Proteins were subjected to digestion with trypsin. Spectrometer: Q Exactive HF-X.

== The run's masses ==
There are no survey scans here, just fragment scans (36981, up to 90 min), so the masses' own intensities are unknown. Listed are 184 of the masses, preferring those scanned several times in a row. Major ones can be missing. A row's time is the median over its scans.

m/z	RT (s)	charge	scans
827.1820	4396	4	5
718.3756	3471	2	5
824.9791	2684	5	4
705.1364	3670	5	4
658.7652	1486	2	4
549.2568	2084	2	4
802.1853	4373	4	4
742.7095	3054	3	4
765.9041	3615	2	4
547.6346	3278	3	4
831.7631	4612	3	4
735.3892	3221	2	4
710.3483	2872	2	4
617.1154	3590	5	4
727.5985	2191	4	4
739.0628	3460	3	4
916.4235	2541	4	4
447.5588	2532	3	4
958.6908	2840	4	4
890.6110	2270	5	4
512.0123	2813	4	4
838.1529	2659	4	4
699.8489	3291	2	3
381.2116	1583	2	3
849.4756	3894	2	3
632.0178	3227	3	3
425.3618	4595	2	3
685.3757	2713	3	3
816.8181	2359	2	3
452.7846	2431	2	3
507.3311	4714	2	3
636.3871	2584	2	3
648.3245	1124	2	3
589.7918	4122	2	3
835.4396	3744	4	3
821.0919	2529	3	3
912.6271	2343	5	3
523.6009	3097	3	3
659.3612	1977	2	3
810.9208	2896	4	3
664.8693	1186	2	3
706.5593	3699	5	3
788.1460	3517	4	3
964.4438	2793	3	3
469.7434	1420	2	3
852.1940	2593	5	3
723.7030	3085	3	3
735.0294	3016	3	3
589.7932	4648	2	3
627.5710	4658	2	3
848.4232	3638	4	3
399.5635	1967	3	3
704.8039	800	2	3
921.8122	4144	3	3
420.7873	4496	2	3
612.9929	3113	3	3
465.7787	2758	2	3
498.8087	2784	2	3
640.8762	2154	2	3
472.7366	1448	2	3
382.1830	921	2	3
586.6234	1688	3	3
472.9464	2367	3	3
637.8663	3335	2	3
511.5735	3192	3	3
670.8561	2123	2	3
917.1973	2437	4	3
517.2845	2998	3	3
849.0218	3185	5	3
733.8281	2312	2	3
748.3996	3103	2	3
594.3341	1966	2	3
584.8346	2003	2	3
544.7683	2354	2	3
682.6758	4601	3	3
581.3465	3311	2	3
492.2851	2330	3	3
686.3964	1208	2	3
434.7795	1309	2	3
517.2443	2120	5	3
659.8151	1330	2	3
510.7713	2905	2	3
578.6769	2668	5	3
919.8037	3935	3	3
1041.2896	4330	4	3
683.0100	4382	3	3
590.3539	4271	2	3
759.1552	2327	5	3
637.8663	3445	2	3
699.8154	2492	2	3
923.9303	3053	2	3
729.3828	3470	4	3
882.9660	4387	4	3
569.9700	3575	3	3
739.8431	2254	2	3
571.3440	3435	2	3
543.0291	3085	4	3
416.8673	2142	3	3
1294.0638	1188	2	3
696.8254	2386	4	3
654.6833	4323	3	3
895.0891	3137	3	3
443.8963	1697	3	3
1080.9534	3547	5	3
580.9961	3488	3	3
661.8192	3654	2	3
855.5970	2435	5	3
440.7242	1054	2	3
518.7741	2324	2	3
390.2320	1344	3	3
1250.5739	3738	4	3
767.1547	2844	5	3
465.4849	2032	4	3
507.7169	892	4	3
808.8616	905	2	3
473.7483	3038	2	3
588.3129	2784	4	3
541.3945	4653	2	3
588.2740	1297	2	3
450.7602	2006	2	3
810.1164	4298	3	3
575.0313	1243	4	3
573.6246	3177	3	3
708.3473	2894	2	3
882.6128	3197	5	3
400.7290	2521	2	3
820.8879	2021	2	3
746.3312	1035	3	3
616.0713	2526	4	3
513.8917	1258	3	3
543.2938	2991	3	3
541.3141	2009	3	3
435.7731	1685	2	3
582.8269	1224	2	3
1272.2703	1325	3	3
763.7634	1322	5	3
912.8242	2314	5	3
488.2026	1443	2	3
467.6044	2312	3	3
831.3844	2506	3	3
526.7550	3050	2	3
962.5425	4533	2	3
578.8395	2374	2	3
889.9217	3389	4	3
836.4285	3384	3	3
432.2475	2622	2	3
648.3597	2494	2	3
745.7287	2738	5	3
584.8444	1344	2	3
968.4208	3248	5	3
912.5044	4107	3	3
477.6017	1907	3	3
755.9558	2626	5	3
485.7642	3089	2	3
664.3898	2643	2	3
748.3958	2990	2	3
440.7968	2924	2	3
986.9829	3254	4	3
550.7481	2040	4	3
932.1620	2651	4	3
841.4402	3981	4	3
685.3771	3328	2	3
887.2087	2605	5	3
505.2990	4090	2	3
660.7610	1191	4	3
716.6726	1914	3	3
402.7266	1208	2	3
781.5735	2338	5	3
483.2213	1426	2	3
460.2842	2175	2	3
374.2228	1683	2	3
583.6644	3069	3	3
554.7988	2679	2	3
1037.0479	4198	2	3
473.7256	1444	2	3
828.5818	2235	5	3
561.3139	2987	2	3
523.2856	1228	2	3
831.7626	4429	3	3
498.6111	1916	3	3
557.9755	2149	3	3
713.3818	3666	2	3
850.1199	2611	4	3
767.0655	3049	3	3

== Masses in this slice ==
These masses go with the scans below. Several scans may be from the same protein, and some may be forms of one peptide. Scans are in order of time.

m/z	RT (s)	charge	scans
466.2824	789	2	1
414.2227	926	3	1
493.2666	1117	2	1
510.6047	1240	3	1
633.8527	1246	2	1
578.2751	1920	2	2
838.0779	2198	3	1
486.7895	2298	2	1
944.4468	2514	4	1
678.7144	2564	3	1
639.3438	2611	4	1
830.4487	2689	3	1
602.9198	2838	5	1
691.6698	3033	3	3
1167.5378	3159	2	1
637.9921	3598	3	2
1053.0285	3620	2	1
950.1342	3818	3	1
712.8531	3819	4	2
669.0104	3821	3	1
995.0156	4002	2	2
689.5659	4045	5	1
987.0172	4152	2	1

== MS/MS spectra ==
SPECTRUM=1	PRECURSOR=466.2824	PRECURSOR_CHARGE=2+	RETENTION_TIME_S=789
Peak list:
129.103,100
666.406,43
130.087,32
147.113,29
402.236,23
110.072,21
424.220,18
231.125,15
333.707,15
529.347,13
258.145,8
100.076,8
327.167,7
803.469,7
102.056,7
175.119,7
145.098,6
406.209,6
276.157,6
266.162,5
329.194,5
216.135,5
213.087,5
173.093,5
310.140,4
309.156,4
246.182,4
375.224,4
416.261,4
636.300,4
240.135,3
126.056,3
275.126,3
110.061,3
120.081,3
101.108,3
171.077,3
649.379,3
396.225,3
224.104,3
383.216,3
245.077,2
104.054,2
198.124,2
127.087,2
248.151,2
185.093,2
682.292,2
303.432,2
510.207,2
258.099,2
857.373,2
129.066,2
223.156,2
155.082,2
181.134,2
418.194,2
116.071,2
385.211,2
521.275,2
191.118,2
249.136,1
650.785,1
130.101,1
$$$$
Possible peptides:
1. KHHIQLR - very strong
Annotated peaks:
| m/z | ion |
|---|---|
| 101.108 | a_1 |
| 110.072 | H immonium |
| 175.119 | y_1 |
| 248.151 | b_2-18 |
| 249.136 | b_2-17 |
| 266.162 | b_2 |
| 333.707 | y_5^2 |
| 375.224 | a_3 |
| 385.211 | b_3-18 |
| 402.236 | y_6^2 |
| 416.261 | y_3 |
| 529.347 | y_4 |
| 649.379 | y_5-17 |
| 666.406 | y_5 |
| 803.469 | y_6 |

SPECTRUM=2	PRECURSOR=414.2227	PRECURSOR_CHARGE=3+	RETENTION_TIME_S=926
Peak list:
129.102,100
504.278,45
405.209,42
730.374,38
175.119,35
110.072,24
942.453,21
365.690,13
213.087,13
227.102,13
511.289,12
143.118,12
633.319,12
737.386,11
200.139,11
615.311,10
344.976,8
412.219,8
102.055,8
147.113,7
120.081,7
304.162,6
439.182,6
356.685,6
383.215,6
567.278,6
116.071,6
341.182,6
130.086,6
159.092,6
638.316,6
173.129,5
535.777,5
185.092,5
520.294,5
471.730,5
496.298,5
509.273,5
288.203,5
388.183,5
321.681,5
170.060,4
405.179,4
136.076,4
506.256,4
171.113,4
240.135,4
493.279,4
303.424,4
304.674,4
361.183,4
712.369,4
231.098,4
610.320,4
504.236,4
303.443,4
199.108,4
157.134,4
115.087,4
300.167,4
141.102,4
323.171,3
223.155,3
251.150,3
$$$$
Possible peptides:
1. VAKPDPEVTER - very strong
Annotated peaks:
| m/z | ion |
|---|---|
| 102.055 | E immonium |
| 141.102 | b_3-18^2 |
| 143.118 | a_2 |
| 171.113 | b_2 |
| 175.119 | y_1 |
| 185.092 | internal PD-28 |
| 199.108 | internal PE-28 |
| 200.139 | internal AK |
| 213.087 | internal PD |
| 227.102 | internal PE |
| 231.098 | internal TE |
| 304.162 | y_2 |
| 304.674 | b_6^2 |
| 341.182 | internal KPD |
| 356.685 | y_6-18^2 |
| 365.690 | y_6^2 |
| 388.183 | y_3-17 |
| 405.209 | y_3 |
| 412.219 | internal AKPD |
| 439.182 | internal PDPE |
| 471.730 | y_8^2 |
| 493.279 | b_5-18 |
| 504.278 | y_4 |
| 511.289 | b_5 |
| 535.777 | y_9^2 |
| 615.311 | y_5-18 |
| 633.319 | y_5 |
| 712.369 | y_6-18 |
| 730.374 | y_6 |
| 737.386 | b_7 |
| 942.453 | y_8 |

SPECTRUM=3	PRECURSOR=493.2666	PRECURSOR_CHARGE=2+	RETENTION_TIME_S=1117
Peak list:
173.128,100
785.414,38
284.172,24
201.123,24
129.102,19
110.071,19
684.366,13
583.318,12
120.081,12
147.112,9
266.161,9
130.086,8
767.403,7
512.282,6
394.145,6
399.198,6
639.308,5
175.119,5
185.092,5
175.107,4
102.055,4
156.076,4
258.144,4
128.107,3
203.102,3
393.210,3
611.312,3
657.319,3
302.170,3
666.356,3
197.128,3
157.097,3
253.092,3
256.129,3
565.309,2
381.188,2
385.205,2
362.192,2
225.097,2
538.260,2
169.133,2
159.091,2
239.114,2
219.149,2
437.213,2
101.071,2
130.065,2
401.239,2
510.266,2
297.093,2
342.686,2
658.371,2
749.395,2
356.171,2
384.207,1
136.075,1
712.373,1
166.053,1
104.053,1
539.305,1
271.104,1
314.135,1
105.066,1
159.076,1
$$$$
Possible peptides:
1. SITTALDHK - very strong
Annotated peaks:
| m/z | ion |
|---|---|
| 110.071 | H immonium |
| 129.102 | y_1-18 |
| 130.086 | y_1-17 |
| 147.112 | y_1 |
| 173.128 | a_2 |
| 175.107 | internal TT-28 |
| 185.092 | internal TT-18 |
| 201.123 | b_2 |
| 203.102 | internal TT |
| 225.097 | internal DH-28 |
| 253.092 | internal DH |
| 266.161 | y_2-18 |
| 284.172 | y_2 |
| 302.170 | b_3 |
| 342.686 | y_6^2 |
| 381.188 | y_3-18 |
| 384.207 | y_7-18^2 |
| 385.205 | b_4-18 |
| 393.210 | y_7^2 |
| 399.198 | y_3 |
| 437.213 | internal ALDH |
| 512.282 | y_4 |
| 565.309 | y_5-18 |
| 583.318 | y_5 |
| 666.356 | y_6-18 |
| 684.366 | y_6 |
| 767.403 | y_7-18 |
| 785.414 | y_7 |

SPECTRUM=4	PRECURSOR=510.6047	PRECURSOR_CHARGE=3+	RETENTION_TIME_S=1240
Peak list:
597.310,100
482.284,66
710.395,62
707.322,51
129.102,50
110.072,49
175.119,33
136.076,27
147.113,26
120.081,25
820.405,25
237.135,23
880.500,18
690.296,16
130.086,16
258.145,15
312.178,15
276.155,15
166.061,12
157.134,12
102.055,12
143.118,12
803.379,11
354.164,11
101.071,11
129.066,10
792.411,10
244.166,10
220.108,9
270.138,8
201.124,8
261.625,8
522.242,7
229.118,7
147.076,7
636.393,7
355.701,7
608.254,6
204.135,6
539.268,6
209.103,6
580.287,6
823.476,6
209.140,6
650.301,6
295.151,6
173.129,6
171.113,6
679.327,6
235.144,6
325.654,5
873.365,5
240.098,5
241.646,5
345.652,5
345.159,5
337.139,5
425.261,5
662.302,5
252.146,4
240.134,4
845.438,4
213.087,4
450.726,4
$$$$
Possible peptides:
1. VHNNGQGLIDGIHR - very strong
Annotated peaks:
| m/z | ion |
|---|---|
| 101.071 | Q immonium |
| 110.072 | H immonium |
| 143.118 | internal GL-28 |
| 171.113 | internal GL |
| 175.119 | y_1 |
| 201.124 | internal ID-28 |
| 209.140 | a_2 |
| 229.118 | internal ID |
| 237.135 | b_2 |
| 241.646 | y_4^2 |
| 261.625 | b_5^2 |
| 295.151 | y_2-17 |
| 312.178 | y_2 |
| 325.654 | b_6^2 |
| 345.159 | b_7-18^2 |
| 345.652 | b_7-17^2 |
| 354.164 | b_7^2 |
| 355.701 | y_6^2 |
| 425.261 | y_3 |
| 482.284 | y_4 |
| 522.242 | b_5 |
| 580.287 | y_5-17 |
| 597.310 | y_5 |
| 650.301 | b_6 |
| 679.327 | a_7 |
| 690.296 | b_7-17 |
| 707.322 | b_7 |
| 710.395 | y_6 |
| 792.411 | a_8 |
| 803.379 | b_8-17 |
| 820.405 | b_8 |
| 823.476 | y_7 |
| 880.500 | y_8 |

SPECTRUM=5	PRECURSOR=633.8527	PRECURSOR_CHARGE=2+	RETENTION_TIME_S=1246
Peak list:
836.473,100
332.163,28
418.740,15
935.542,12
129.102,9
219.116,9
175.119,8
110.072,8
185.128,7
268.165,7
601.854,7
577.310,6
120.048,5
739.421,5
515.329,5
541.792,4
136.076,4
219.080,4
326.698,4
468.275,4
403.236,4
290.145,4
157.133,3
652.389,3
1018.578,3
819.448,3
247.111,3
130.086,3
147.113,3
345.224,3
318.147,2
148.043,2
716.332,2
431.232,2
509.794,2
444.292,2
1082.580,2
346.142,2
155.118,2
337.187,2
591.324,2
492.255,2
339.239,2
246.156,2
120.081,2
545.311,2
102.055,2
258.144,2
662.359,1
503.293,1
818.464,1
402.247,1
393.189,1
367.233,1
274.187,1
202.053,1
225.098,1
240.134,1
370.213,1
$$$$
Possible peptides:
1. LAM(ox)VPSHAVVAR - very strong
Annotated peaks:
| m/z | ion |
|---|---|
| 110.072 | H immonium |
| 157.133 | a_2 |
| 175.119 | y_1 |
| 185.128 | b_2 |
| 219.080 | internal AM(ox) |
| 219.116 | internal M(ox)V-28 |
| 225.098 | internal SH |
| 246.156 | y_2 |
| 247.111 | internal M(ox)V |
| 268.165 | b_3-64 |
| 318.147 | internal AM(ox)V |
| 326.698 | y_6^2 |
| 332.163 | b_3 |
| 345.224 | y_3 |
| 367.233 | b_4-64 |
| 370.213 | y_7^2 |
| 393.189 | internal PSHA |
| 403.236 | a_4 |
| 418.740 | y_8^2 |
| 431.232 | b_4 |
| 444.292 | y_4 |
| 468.275 | y_9^2 |
| 492.255 | internal PSHAV |
| 509.794 | y_10-64^2 |
| 515.329 | y_5 |
| 541.792 | y_10^2 |
| 545.311 | y_11-64^2 |
| 577.310 | y_11^2 |
| 591.324 | internal PSHAVV |
| 601.854 | prec-64^2 |
| 652.389 | y_6 |
| 739.421 | y_7 |
| 818.464 | y_8-18 |
| 819.448 | y_8-17 |
| 836.473 | y_8 |
| 935.542 | y_9 |
| 1018.578 | y_10-64 |
| 1082.580 | y_10 |

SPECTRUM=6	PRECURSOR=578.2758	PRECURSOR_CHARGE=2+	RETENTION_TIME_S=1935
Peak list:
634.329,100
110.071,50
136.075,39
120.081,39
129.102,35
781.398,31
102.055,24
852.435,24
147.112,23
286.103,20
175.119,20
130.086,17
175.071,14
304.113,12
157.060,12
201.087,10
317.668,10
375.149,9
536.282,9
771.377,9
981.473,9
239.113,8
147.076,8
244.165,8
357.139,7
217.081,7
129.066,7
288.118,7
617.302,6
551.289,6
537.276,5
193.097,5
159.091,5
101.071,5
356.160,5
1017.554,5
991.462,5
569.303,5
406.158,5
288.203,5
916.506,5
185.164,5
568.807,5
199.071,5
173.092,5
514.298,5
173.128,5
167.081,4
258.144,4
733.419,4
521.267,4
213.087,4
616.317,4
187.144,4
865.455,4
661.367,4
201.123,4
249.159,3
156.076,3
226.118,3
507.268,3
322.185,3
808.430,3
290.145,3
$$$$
Possible peptides:
1. SSEAFPTNFR - very strong
Annotated peaks:
| m/z | ion |
|---|---|
| 102.055 | E immonium |
| 120.081 | F immonium |
| 147.076 | a_2 |
| 157.060 | b_2-18 |
| 173.092 | internal EA-28 |
| 175.071 | b_2 |
| 175.119 | y_1 |
| 199.071 | internal SE-18 |
| 201.087 | internal EA |
| 217.081 | internal SE |
| 286.103 | b_3-18 |
| 288.118 | internal SEA |
| 304.113 | b_3 |
| 317.668 | y_5^2 |
| 322.185 | y_2 |
| 357.139 | b_4-18 |
| 375.149 | b_4 |
| 537.276 | y_4 |
| 616.317 | y_5-18 |
| 617.302 | y_5-17 |
| 634.329 | y_5 |
| 781.398 | y_6 |
| 852.435 | y_7 |
| 981.473 | y_8 |

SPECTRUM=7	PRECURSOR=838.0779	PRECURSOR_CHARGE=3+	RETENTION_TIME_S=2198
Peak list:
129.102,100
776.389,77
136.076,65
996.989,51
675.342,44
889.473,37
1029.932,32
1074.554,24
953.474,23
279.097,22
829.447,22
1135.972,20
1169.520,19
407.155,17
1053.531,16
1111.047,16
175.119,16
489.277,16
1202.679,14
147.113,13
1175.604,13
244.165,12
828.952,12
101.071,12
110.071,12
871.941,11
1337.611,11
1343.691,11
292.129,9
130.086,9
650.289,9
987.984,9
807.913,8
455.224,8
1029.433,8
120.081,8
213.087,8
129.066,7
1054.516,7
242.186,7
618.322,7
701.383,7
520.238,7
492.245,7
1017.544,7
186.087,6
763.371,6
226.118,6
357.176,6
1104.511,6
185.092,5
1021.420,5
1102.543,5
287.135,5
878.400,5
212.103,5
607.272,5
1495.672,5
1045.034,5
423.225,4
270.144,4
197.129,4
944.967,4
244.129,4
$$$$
Possible peptides:
1. GAYDLSYQRDPATGQLTGESNLR - very strong
Annotated peaks:
| m/z | ion |
|---|---|
| 101.071 | a_2 |
| 129.066 | b_2 |
| 136.076 | Y immonium |
| 175.119 | y_1 |
| 185.092 | internal DP-28 |
| 186.087 | internal GQ |
| 213.087 | internal DP |
| 270.144 | internal PAT |
| 279.097 | internal YD |
| 287.135 | internal TGQ |
| 292.129 | b_3 |
| 407.155 | b_4 |
| 455.224 | internal PATGQ |
| 489.277 | y_4 |
| 492.245 | a_5 |
| 520.238 | b_5 |
| 607.272 | b_6 |
| 618.322 | y_5 |
| 675.342 | y_6 |
| 776.389 | y_7 |
| 807.913 | y_15^2 |
| 871.941 | y_16^2 |
| 889.473 | y_8 |
| 944.967 | y_17-17^2 |
| 953.474 | y_17^2 |
| 987.984 | y_18-18^2 |
| 996.989 | y_18^2 |
| 1053.531 | y_19^2 |
| 1074.554 | y_10 |
| 1111.047 | y_20^2 |
| 1169.520 | b_10 |
| 1175.604 | y_11 |
| 1337.611 | b_12 |
| 1343.691 | y_13 |
| 1495.672 | b_14 |

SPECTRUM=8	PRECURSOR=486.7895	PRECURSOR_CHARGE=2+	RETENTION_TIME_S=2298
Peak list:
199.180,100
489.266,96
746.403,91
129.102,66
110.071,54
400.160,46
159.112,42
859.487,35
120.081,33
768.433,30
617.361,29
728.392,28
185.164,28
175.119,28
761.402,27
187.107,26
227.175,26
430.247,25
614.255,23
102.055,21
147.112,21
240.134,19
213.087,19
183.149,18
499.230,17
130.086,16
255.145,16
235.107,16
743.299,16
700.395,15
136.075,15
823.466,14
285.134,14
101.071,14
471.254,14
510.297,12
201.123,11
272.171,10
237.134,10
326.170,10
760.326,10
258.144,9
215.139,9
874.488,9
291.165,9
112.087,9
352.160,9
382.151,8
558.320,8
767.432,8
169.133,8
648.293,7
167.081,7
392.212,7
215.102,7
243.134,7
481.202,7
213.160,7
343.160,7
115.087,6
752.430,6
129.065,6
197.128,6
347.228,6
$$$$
Possible peptides:
1. IIEKPTGSK - very strong
Annotated peaks:
| m/z | ion |
|---|---|
| 102.055 | E immonium |
| 129.102 | y_1-18 |
| 130.086 | y_1-17 |
| 147.112 | y_1 |
| 199.180 | a_2 |
| 227.175 | b_2 |
| 291.165 | y_3 |
| 343.160 | internal PTGS |
| 392.212 | y_4 |
| 430.247 | y_8^2 |
| 471.254 | y_5-18 |
| 489.266 | y_5 |
| 617.361 | y_6 |
| 728.392 | y_7-18 |
| 746.403 | y_7 |
| 859.487 | y_8 |

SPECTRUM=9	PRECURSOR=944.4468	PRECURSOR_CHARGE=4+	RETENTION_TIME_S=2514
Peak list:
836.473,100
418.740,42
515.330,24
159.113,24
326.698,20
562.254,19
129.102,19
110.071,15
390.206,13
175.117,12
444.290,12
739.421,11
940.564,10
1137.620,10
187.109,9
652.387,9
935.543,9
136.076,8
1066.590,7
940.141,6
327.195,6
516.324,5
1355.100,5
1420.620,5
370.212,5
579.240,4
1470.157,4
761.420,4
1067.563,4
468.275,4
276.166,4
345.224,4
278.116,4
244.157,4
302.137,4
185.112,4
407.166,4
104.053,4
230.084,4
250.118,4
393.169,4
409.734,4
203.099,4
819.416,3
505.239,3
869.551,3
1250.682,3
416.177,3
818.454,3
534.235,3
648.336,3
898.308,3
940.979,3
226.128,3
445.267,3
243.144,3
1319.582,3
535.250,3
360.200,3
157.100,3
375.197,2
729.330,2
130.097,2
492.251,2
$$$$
Relative to scan 5, the neutral mass is about 2508.07 Da heavier. The peaks in common include that scan's y_6, y_6^2, y_7, y_7^2, y_8, y_8^2, y_9 and y_9^2.
Possible peptides:
1. NYELLCGDNTRKSVDNYQECYLAM(ox)VPSHAVVAR - strong
Annotated peaks:
| m/z | ion |
|---|---|
| 104.053 | M immonium |
| 110.071 | H immonium |
| 136.076 | Y immonium |
| 159.113 | internal SV-28 |
| 175.117 | y_1 |
| 187.109 | internal SV |
| 250.118 | a_2 |
| 278.116 | b_2 |
| 302.137 | internal SVD |
| 326.698 | y_6^2 |
| 345.224 | y_3 |
| 370.212 | y_7^2 |
| 409.734 | y_8-18^2 |
| 416.177 | internal SVDN |
| 418.740 | y_8^2 |
| 444.290 | y_4 |
| 468.275 | y_9^2 |
| 515.330 | y_5 |
| 652.387 | y_6 |
| 739.421 | y_7 |
| 836.473 | y_8 |
| 935.543 | y_9 |
| 1420.620 | b_24^2 |
| 1470.157 | b_25^2 |

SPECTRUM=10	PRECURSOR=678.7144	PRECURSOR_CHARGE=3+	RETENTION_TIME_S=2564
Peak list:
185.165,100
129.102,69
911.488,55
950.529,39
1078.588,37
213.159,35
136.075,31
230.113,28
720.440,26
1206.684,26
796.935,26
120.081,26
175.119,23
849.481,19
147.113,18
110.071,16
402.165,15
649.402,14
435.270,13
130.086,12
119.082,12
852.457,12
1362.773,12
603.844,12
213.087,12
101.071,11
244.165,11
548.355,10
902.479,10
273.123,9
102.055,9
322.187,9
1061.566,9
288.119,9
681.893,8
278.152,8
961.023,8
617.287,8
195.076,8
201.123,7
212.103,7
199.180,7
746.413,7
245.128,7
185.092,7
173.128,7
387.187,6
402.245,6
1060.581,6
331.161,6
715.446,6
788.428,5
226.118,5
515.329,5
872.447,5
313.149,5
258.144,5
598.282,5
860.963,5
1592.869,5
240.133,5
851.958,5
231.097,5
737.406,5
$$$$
Possible peptides:
1. LVTQTEGVKQTEATLLFR - very strong
Annotated peaks:
| m/z | ion |
|---|---|
| 101.071 | Q immonium |
| 102.055 | E immonium |
| 120.081 | F immonium |
| 173.128 | internal VT-28 |
| 175.119 | y_1 |
| 185.165 | a_2 |
| 201.123 | internal VT |
| 212.103 | internal TQ-18 |
| 213.087 | internal TE-18 |
| 213.159 | b_2 |
| 230.113 | internal TQ |
| 231.097 | internal TE |
| 288.119 | internal TEG |
| 313.149 | internal TQT-18 |
| 322.187 | y_2 |
| 331.161 | internal TQT |
| 387.187 | internal TEGV |
| 435.270 | y_3 |
| 548.355 | y_4 |
| 603.844 | y_10^2 |
| 649.402 | y_5 |
| 681.893 | y_12^2 |
| 720.440 | y_6 |
| 737.406 | y_13-18^2 |
| 746.413 | y_13^2 |
| 788.428 | y_14-17^2 |
| 796.935 | y_14^2 |
| 849.481 | y_7 |
| 851.958 | y_15-18^2 |
| 852.457 | y_15-17^2 |
| 860.963 | y_15^2 |
| 902.479 | y_16-18^2 |
| 911.488 | y_16^2 |
| 950.529 | y_8 |
| 961.023 | y_17^2 |
| 1060.581 | y_9-18 |
| 1061.566 | y_9-17 |
| 1078.588 | y_9 |
| 1206.684 | y_10 |
| 1362.773 | y_12 |
| 1592.869 | y_14 |

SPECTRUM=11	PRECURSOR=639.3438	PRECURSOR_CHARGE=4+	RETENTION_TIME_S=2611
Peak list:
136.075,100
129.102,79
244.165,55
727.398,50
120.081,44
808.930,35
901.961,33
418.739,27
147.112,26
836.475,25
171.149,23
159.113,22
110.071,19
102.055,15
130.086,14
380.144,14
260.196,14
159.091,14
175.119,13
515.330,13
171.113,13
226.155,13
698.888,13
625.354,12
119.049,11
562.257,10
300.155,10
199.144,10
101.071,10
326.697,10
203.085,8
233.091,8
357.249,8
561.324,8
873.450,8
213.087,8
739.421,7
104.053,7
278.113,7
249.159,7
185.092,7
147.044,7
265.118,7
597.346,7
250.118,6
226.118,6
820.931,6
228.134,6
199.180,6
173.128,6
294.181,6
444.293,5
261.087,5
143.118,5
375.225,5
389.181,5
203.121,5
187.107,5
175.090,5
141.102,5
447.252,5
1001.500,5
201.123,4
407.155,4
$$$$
Possible peptides:
1. RPVHEYKGC(cam)HLARIPSHAVVAR selected as M+1 - strong
Annotated peaks:
| m/z | ion |
|---|---|
| 102.055 | E immonium |
| 110.071 | H immonium |
| 136.075 | Y immonium |
| 175.119 | y_1 |
| 326.697 | y_6^2 |
| 418.739 | y_8^2 |
| 444.293 | y_4 |
| 515.330 | y_5 |
| 739.421 | y_7 |
| 836.475 | y_8 |

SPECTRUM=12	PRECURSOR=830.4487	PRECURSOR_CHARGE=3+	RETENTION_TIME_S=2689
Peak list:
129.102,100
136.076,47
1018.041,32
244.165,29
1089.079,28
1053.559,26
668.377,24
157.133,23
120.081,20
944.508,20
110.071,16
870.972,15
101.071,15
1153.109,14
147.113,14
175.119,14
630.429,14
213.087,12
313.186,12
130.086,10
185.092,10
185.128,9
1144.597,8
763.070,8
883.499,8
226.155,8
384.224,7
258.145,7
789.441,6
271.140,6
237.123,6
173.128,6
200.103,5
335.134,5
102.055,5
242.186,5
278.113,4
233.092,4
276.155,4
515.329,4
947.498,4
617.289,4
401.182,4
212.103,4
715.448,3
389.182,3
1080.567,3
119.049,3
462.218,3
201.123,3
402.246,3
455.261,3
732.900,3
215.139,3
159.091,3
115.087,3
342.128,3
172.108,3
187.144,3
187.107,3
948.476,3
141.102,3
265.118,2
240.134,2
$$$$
Possible peptides:
1. AIQAAFFYLEPRHAEDKLITR - very strong
Annotated peaks:
| m/z | ion |
|---|---|
| 101.071 | Q immonium |
| 102.055 | E immonium |
| 110.071 | H immonium |
| 120.081 | F immonium |
| 136.076 | Y immonium |
| 157.133 | a_2 |
| 172.108 | internal QA-28 |
| 175.119 | y_1 |
| 185.128 | b_2 |
| 187.144 | internal IT-28 |
| 200.103 | internal QA |
| 215.139 | internal IT |
| 242.186 | internal KL |
| 271.140 | internal QAA |
| 313.186 | b_3 |
| 384.224 | b_4 |
| 455.261 | b_5 |
| 630.429 | y_5 |
| 668.377 | y_11^2 |
| 732.900 | y_12^2 |
| 789.441 | y_13^2 |
| 870.972 | y_14^2 |
| 944.508 | y_15^2 |
| 1018.041 | y_16^2 |
| 1053.559 | y_17^2 |
| 1080.567 | y_18-17^2 |
| 1089.079 | y_18^2 |
| 1144.597 | y_19-17^2 |
| 1153.109 | y_19^2 |

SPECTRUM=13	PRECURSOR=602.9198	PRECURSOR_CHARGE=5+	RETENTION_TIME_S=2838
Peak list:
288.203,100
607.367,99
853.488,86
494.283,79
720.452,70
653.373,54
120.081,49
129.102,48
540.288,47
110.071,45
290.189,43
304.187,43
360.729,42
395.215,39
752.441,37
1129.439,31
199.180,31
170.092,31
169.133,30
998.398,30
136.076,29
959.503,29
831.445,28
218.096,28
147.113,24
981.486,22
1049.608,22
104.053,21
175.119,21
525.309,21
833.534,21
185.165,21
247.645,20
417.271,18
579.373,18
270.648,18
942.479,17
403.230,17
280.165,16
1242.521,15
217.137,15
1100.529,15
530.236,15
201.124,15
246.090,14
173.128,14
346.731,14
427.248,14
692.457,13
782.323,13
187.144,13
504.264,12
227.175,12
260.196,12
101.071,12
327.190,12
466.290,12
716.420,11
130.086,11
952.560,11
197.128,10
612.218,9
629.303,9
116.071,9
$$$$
Possible peptides:
1. TRHVIIIMTDGLHNMGGDPVTVIHDIR - very strong
Annotated peaks:
| m/z | ion |
|---|---|
| 104.053 | M immonium |
| 110.071 | H immonium |
| 169.133 | internal PV-28 |
| 173.128 | internal VT-28 |
| 175.119 | y_1 |
| 197.128 | internal PV |
| 199.180 | internal II-28 |
| 201.124 | internal VT |
| 218.096 | internal NM-28 |
| 227.175 | internal II |
| 246.090 | internal NM |
| 247.645 | b_4^2 |
| 270.648 | y_4^2 |
| 288.203 | y_2 |
| 304.187 | b_5^2 |
| 327.190 | y_5^2 |
| 360.729 | b_6^2 |
| 395.215 | b_3 |
| 403.230 | y_3 |
| 417.271 | b_7^2 |
| 427.248 | y_7^2 |
| 466.290 | a_4 |
| 494.283 | b_4 |
| 525.309 | y_9^2 |
| 540.288 | y_4 |
| 579.373 | a_5 |
| 607.367 | b_5 |
| 653.373 | y_5 |
| 692.457 | a_6 |
| 720.452 | b_6 |
| 752.441 | y_6 |
| 833.534 | b_7 |
| 853.488 | y_7 |
| 952.560 | y_8 |
| 981.486 | b_18^2 |
| 1049.608 | y_9 |

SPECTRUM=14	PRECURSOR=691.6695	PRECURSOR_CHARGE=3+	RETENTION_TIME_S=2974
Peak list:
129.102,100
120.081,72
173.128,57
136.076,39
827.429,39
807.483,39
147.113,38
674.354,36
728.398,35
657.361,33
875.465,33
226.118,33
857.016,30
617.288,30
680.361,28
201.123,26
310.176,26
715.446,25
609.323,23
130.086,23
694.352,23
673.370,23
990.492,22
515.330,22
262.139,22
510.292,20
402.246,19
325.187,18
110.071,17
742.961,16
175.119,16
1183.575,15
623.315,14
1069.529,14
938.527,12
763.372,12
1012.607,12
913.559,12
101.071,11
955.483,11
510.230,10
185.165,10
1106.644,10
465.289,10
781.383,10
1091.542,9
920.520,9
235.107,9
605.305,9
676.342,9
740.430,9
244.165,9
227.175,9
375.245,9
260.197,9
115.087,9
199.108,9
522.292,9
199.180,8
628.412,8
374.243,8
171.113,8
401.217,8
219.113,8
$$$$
Possible peptides:
1. VDGHTLASSNTDFAFSLYK - very strong
Annotated peaks:
| m/z | ion |
|---|---|
| 110.071 | H immonium |
| 120.081 | F immonium |
| 129.102 | y_1-18 |
| 130.086 | y_1-17 |
| 136.076 | Y immonium |
| 147.113 | y_1 |
| 310.176 | y_2 |
| 510.230 | b_5 |
| 510.292 | y_4 |
| 605.305 | b_6-18 |
| 623.315 | b_6 |
| 657.361 | y_5 |
| 676.342 | b_7-18 |
| 694.352 | b_7 |
| 728.398 | y_6 |
| 763.372 | b_8-18 |
| 781.383 | b_8 |
| 875.465 | y_7 |
| 990.492 | y_8 |
| 1091.542 | y_9 |
Further peaks fit a co-eluting peptide: SLNNQFASFIDK (2+), giving b_2 201.123, y_2 262.139, y_4 522.292, y_5 609.323, y_6 680.361, y_7 827.429, y_8 955.483, y_9 1069.529, y_10 1183.575

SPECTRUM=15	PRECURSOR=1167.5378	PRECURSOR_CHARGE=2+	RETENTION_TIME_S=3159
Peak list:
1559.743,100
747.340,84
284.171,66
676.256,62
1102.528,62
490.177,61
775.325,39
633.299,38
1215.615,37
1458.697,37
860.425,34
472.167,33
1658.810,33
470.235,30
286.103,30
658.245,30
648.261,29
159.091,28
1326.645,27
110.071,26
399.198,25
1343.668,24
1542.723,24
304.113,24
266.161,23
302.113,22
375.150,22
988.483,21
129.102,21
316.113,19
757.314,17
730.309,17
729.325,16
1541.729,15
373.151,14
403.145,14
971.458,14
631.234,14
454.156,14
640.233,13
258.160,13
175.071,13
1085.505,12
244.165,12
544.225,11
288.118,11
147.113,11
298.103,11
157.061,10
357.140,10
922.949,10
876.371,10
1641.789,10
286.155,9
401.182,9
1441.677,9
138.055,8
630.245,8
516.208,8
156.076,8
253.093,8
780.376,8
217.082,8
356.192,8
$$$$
Possible peptides:
1. SSEADWVTDQLNQINYADHK - very strong
Annotated peaks:
| m/z | ion |
|---|---|
| 110.071 | H immonium |
| 129.102 | y_1-18 |
| 147.113 | y_1 |
| 157.061 | b_2-18 |
| 159.091 | W immonium |
| 175.071 | b_2 |
| 217.082 | internal SE |
| 253.093 | internal DH |
| 258.160 | internal WV-28 |
| 266.161 | y_2-18 |
| 284.171 | y_2 |
| 286.103 | b_3-18 |
| 286.155 | internal WV |
| 288.118 | internal SEA |
| 298.103 | internal EAD-18 |
| 302.113 | internal DW |
| 304.113 | b_3 |
| 316.113 | internal EAD |
| 356.192 | internal QLN |
| 357.140 | b_4-18 |
| 373.151 | internal ADW |
| 375.150 | b_4 |
| 399.198 | y_3 |
| 401.182 | internal DWV |
| 403.145 | internal SEAD |
| 470.235 | y_4 |
| 472.167 | b_5-18 |
| 490.177 | b_5 |
| 633.299 | y_5 |
| 648.261 | a_6 |
| 658.245 | b_6-18 |
| 676.256 | b_6 |
| 729.325 | y_6-18 |
| 730.309 | y_6-17 |
| 747.340 | y_6 |
| 757.314 | b_7-18 |
| 775.325 | b_7 |
| 780.376 | y_13^2 |
| 860.425 | y_7 |
| 876.371 | b_8 |
| 922.949 | y_15^2 |
| 971.458 | y_8-17 |
| 988.483 | y_8 |
| 1085.505 | y_9-17 |
| 1102.528 | y_9 |
| 1215.615 | y_10 |
| 1326.645 | y_11-17 |
| 1343.668 | y_11 |
| 1441.677 | y_12-17 |
| 1458.697 | y_12 |
| 1541.729 | y_13-18 |
| 1542.723 | y_13-17 |
| 1559.743 | y_13 |
| 1641.789 | y_14-17 |
| 1658.810 | y_14 |

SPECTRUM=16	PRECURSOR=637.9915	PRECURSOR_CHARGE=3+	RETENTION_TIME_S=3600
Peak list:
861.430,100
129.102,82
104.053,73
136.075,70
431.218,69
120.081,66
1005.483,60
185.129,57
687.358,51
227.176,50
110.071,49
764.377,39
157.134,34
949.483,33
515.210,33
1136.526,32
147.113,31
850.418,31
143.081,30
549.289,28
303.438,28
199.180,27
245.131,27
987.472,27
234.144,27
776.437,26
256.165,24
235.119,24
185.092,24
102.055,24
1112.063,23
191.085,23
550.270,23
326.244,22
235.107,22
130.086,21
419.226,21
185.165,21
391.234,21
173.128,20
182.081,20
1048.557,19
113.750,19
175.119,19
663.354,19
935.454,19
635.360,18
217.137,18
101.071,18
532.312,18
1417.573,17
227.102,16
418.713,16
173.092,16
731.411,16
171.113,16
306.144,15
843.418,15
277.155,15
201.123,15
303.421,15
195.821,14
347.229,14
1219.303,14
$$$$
Possible peptides:
1. LAAYLMLMGSPSQSDISK - very strong
Annotated peaks:
| m/z | ion |
|---|---|
| 101.071 | Q immonium |
| 104.053 | M immonium |
| 129.102 | y_1-18 |
| 130.086 | y_1-17 |
| 136.075 | Y immonium |
| 143.081 | internal AA |
| 147.113 | y_1 |
| 157.134 | a_2 |
| 173.128 | internal IS-28 |
| 185.092 | internal SP |
| 185.129 | b_2 |
| 201.123 | internal IS |
| 217.137 | internal LM-28 |
| 234.144 | y_2 |
| 235.107 | internal AY |
| 245.131 | internal LM |
| 256.165 | b_3 |
| 277.155 | internal YL |
| 306.144 | internal AAY |
| 347.229 | y_3 |
| 391.234 | a_4 |
| 419.226 | b_4 |
| 431.218 | y_8^2 |
| 515.210 | internal PSQSD |
| 532.312 | b_5 |
| 549.289 | y_5 |
| 635.360 | a_6 |
| 663.354 | b_6 |
| 764.377 | y_7 |
| 776.437 | b_7 |
| 843.418 | y_8-18 |
| 861.430 | y_8 |
| 987.472 | y_10-18 |
| 1005.483 | y_10 |
| 1136.526 | y_11 |

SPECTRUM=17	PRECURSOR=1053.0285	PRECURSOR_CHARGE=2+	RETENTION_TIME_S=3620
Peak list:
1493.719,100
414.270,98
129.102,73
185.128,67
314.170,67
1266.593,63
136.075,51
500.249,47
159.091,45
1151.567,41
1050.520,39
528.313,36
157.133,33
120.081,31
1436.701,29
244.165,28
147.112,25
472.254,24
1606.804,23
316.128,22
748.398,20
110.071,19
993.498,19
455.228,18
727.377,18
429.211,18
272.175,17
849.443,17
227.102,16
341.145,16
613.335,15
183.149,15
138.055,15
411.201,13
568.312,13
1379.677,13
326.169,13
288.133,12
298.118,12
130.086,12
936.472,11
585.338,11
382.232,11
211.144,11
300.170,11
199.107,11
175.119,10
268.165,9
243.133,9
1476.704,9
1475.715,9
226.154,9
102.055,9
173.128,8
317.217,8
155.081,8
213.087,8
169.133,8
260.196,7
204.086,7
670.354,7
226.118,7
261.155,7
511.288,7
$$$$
Possible peptides:
1. ALEWLGSVDSGGNAGYNPGLK - strong
Annotated peaks:
| m/z | ion |
|---|---|
| 102.055 | E immonium |
| 129.102 | y_1-18 |
| 130.086 | y_1-17 |
| 136.075 | Y immonium |
| 147.112 | y_1 |
| 157.133 | a_2 |
| 159.091 | W immonium |
| 185.128 | b_2 |
| 260.196 | y_2 |
| 268.165 | internal PGL |
| 314.170 | b_3 |
| 317.217 | y_3 |
| 411.201 | internal LEW-18 |
| 414.270 | y_4 |
| 429.211 | internal LEW |
| 472.254 | a_4 |
| 500.249 | b_4 |
| 511.288 | y_5-17 |
| 528.313 | y_5 |
| 585.338 | a_5 |
| 613.335 | b_5 |
| 670.354 | b_6 |
| 748.398 | y_7 |

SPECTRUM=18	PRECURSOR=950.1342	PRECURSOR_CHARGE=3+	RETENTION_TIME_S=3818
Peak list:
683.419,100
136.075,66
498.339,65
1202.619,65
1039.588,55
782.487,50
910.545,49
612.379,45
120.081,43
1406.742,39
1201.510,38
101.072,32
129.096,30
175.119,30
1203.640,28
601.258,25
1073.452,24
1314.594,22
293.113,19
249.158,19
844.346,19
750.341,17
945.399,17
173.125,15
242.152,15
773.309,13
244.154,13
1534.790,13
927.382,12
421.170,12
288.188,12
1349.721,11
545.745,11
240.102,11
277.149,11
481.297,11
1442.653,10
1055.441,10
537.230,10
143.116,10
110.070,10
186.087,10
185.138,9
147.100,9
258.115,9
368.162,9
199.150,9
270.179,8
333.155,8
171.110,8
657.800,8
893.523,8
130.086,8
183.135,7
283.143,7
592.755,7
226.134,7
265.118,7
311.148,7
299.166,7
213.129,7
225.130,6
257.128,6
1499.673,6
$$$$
Possible peptides:
1. IYEDHDATQQLQGFYEQVANPLLR - very strong
Annotated peaks:
| m/z | ion |
|---|---|
| 101.072 | Q immonium |
| 110.070 | H immonium |
| 120.081 | F immonium |
| 136.075 | Y immonium |
| 175.119 | y_1 |
| 186.087 | internal QG |
| 242.152 | internal QL |
| 249.158 | a_2 |
| 265.118 | internal YE-28 |
| 293.113 | internal YE |
| 333.155 | internal QGF |
| 368.162 | internal GFY |
| 421.170 | internal YEQ |
| 498.339 | y_4 |
| 537.230 | b_9^2 |
| 601.258 | b_10^2 |
| 612.379 | y_5 |
| 657.800 | b_11^2 |
| 683.419 | y_6 |
| 750.341 | b_13^2 |
| 773.309 | b_6 |
| 782.487 | y_7 |
| 844.346 | b_7 |
| 893.523 | y_8-17 |
| 910.545 | y_8 |
| 927.382 | b_8-18 |
| 945.399 | b_8 |
| 1039.588 | y_9 |
| 1055.441 | b_9-18 |
| 1073.452 | b_9 |
| 1201.510 | b_10 |
| 1314.594 | b_11 |
| 1349.721 | y_11 |
| 1406.742 | y_12 |
| 1442.653 | b_12 |
| 1499.673 | b_13 |
| 1534.790 | y_13 |

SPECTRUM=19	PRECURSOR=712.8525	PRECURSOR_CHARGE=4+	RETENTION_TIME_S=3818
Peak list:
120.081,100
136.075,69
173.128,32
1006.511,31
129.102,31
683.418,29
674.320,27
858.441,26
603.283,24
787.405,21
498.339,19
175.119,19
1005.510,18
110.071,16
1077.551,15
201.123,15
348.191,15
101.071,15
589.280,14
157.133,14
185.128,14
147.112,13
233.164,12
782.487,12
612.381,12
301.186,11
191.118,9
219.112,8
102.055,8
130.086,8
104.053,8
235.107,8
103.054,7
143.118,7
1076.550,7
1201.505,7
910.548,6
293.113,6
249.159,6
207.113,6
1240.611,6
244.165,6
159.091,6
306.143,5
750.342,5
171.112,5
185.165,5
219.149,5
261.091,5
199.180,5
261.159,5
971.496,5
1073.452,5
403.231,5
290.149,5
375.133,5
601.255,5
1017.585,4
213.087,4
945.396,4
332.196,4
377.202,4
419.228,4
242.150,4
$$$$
The same neutral mass as scan 18, in a different charge state and at about the same time. The peaks in common include that scan's b_10^2, b_13^2, y_1, y_4, y_5, y_6, y_7 and y_8.
Possible peptides:
1. IYEDHDATQQLQGFYEQVANPLLR - strong
Annotated peaks:
| m/z | ion |
|---|---|
| 101.071 | Q immonium |
| 102.055 | E immonium |
| 110.071 | H immonium |
| 120.081 | F immonium |
| 136.075 | Y immonium |
| 175.119 | y_1 |
| 249.159 | a_2 |
| 498.339 | y_4 |
| 601.255 | b_10^2 |
| 612.381 | y_5 |
| 683.418 | y_6 |
| 750.342 | b_13^2 |
| 782.487 | y_7 |
| 910.548 | y_8 |
| 945.396 | b_8 |
| 1073.452 | b_9 |
| 1201.505 | b_10 |

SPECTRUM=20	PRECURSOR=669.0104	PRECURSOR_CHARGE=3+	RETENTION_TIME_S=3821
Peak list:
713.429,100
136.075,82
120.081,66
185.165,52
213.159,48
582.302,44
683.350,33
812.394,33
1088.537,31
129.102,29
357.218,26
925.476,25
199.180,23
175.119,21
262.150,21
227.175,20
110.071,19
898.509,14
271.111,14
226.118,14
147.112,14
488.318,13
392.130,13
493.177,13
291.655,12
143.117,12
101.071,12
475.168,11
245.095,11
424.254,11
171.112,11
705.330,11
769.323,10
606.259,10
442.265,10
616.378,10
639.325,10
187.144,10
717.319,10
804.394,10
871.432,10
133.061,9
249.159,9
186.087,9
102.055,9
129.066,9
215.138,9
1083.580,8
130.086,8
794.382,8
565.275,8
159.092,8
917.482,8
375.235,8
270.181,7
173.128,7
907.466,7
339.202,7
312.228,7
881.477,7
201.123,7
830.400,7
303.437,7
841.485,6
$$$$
Possible peptides:
1. VIVPM(ox)M(ox)TLYLETPYFR - very strong
Annotated peaks:
| m/z | ion |
|---|---|
| 102.055 | E immonium |
| 120.081 | F immonium |
| 136.075 | Y immonium |
| 175.119 | y_1 |
| 185.165 | a_2 |
| 187.144 | internal TL-28 |
| 213.159 | b_2 |
| 215.138 | internal TL |
| 245.095 | internal PM(ox) |
| 291.655 | y_4^2 |
| 312.228 | b_3 |
| 392.130 | internal PM(ox)M(ox) |
| 493.177 | internal PM(ox)M(ox)T |
| 565.275 | y_4-17 |
| 582.302 | y_4 |
| 606.259 | internal PM(ox)M(ox)TL |
| 683.350 | y_5 |
| 769.323 | internal PM(ox)M(ox)TLY |
| 794.382 | y_6-18 |
| 804.394 | b_7 |
| 812.394 | y_6 |
| 907.466 | y_7-18 |
| 917.482 | b_8 |
| 925.476 | y_7 |
| 1088.537 | y_8 |
Further peaks fit a co-eluting peptide: LLFWGGSYGGAGQPQLISR (3+), giving b_2 227.175, y_2 262.150, y_3 375.235, y_4 488.318, y_5 616.378, y_6 713.429, y_7 841.485, y_8 898.509

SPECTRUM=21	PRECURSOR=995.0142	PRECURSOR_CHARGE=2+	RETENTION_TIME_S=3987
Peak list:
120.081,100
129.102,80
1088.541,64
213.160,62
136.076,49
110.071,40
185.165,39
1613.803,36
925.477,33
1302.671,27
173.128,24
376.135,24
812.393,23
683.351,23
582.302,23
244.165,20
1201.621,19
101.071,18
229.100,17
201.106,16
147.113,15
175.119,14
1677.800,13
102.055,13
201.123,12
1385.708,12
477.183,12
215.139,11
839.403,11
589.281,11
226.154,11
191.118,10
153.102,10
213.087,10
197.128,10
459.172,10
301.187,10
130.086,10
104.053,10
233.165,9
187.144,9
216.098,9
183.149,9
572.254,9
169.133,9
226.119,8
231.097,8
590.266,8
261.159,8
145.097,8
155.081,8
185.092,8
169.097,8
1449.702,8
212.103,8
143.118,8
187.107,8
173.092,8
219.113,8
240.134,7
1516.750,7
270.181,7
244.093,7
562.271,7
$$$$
Against scan 20, this peptide measures about 16.00 Da lighter. The peaks in common include scan 20's b_2, y_1, y_4, y_5, y_6, y_7 and y_8.
Possible peptides:
1. VIVPMM(ox)TLYLETPYFR - strong
Annotated peaks:
| m/z | ion |
|---|---|
| 102.055 | E immonium |
| 104.053 | M immonium |
| 120.081 | F immonium |
| 136.076 | Y immonium |
| 169.133 | internal VP-28 |
| 175.119 | y_1 |
| 185.165 | a_2 |
| 187.144 | internal TL-28 |
| 197.128 | internal VP |
| 201.106 | internal PM-28 |
| 213.087 | internal ET-18 |
| 213.160 | b_2 |
| 215.139 | internal TL |
| 229.100 | internal PM |
| 231.097 | internal ET |
| 376.135 | internal PMM(ox) |
| 477.183 | internal PMM(ox)T |
| 582.302 | y_4 |
| 590.266 | internal PMM(ox)TL |
| 683.351 | y_5 |
| 812.393 | y_6 |
| 839.403 | y_13^2 |
| 925.477 | y_7 |
| 1088.541 | y_8 |
| 1201.621 | y_9 |
| 1302.671 | y_10 |
| 1385.708 | y_11-64 |
| 1449.702 | y_11 |
| 1516.750 | y_12-64 |
| 1613.803 | y_13-64 |
| 1677.800 | y_13 |

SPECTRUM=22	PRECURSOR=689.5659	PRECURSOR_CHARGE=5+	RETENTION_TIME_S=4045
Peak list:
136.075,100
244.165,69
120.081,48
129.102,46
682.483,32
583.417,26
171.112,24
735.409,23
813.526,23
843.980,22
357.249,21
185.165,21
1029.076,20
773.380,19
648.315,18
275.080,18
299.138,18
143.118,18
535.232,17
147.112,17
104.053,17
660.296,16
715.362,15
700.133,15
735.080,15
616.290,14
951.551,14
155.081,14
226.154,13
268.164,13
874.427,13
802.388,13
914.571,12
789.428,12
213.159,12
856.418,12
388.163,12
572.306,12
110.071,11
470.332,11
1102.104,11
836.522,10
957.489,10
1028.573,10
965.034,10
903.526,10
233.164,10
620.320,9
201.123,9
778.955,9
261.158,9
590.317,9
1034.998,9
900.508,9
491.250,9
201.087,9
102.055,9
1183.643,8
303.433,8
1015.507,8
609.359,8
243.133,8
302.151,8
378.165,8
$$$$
Possible peptides:
1. FLC(cam)NIPGLYYFSYHITVYLKDVKVSLYK - strong
Annotated peaks:
| m/z | ion |
|---|---|
| 110.071 | H immonium |
| 120.081 | F immonium |
| 129.102 | y_1-18 |
| 136.075 | Y immonium |
| 147.112 | y_1 |
| 233.164 | a_2 |
| 261.158 | b_2 |
| 268.164 | internal IPG |
| 388.163 | internal LC(cam)N |
| 535.232 | b_4 |
| 609.359 | y_5 |
| 620.320 | a_5 |
| 648.315 | b_5 |
| 735.080 | y_18^3 |
| 735.409 | y_18^3 isotope |
| 789.428 | y_19^3 |
| 802.388 | b_7 |
| 836.522 | y_7 |
| 903.526 | y_15^2 |
| 951.551 | y_8 |
| 1028.573 | y_17^2 |
| 1029.076 | y_17^2 isotope |
| 1102.104 | y_18^2 |
| 1183.643 | y_19^2 |
Further peaks fit a co-eluting peptide: VAESTQVLELPFKGDDITMVLILPK (4+), giving b_2 171.112, y_2 244.165, y_3 357.249, y_4 470.332, y_5 583.417, b_6 616.290, y_6 682.483, b_7 715.362, y_7 813.526, y_8 914.571, b_9 957.489

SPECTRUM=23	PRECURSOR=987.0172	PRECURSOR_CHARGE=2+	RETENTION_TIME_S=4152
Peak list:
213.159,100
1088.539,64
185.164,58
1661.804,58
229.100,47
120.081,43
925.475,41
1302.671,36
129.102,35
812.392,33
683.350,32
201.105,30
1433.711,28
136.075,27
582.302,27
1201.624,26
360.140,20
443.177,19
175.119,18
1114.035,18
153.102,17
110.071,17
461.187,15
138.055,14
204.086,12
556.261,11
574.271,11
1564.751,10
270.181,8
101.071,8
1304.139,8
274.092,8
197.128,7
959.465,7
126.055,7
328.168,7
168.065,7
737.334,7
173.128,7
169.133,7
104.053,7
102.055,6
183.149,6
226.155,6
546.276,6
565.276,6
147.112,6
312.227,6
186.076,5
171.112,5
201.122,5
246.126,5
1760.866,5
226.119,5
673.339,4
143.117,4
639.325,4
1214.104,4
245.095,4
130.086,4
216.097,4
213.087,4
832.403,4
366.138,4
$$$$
Relative to scan 21, the neutral mass is about 15.99 Da lighter. Shared peaks include that scan's y_1, y_4, y_5, y_6, y_7, y_8, y_9 and y_10. Shifted by that mass: scan 21's y_11 to 1433.711, y_13 to 1661.804.
Possible peptides:
1. VIVPMMTLYLETPYFR - very strong
Annotated peaks:
| m/z | ion |
|---|---|
| 102.055 | E immonium |
| 104.053 | M immonium |
| 120.081 | F immonium |
| 136.075 | Y immonium |
| 169.133 | internal VP-28 |
| 175.119 | y_1 |
| 185.164 | a_2 |
| 197.128 | internal VP |
| 201.105 | internal PM-28 |
| 213.159 | b_2 |
| 229.100 | internal PM |
| 312.227 | b_3 |
| 328.168 | internal VPM |
| 360.140 | internal PMM |
| 461.187 | internal PMMT |
| 565.276 | y_4-17 |
| 574.271 | internal PMMTL |
| 582.302 | y_4 |
| 683.350 | y_5 |
| 737.334 | internal PMMTLY |
| 812.392 | y_6 |
| 925.475 | y_7 |
| 1088.539 | y_8 |
| 1201.624 | y_9 |
| 1302.671 | y_10 |
| 1433.711 | y_11 |
| 1564.751 | y_12 |
| 1661.804 | y_13 |
| 1760.866 | y_14 |

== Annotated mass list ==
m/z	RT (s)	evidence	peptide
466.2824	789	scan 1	KHHIQLR
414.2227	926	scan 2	VAKPDPEVTER
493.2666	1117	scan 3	SITTALDHK
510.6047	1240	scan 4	VHNNGQGLIDGIHR
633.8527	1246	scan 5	LAM(ox)VPSHAVVAR
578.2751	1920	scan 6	SSEAFPTNFR
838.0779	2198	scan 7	GAYDLSYQRDPATGQLTGESNLR
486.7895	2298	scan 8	IIEKPTGSK
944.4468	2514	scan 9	NYELLCGDNTRKSVDNYQECYLAM(ox)VPSHAVVAR
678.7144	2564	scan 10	LVTQTEGVKQTEATLLFR
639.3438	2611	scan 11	RPVHEYKGC(cam)HLARIPSHAVVAR selected as M+1
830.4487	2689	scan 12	AIQAAFFYLEPRHAEDKLITR
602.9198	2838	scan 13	TRHVIIIMTDGLHNMGGDPVTVIHDIR
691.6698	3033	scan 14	VDGHTLASSNTDFAFSLYK
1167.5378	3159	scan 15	SSEADWVTDQLNQINYADHK
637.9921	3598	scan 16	LAAYLMLMGSPSQSDISK
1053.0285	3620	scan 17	ALEWLGSVDSGGNAGYNPGLK
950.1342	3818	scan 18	IYEDHDATQQLQGFYEQVANPLLR
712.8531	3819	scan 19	IYEDHDATQQLQGFYEQVANPLLR
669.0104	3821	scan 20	VIVPM(ox)M(ox)TLYLETPYFR
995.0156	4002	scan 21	VIVPMM(ox)TLYLETPYFR
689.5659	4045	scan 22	FLC(cam)NIPGLYYFSYHITVYLKDVKVSLYK
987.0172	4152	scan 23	VIVPMMTLYLETPYFR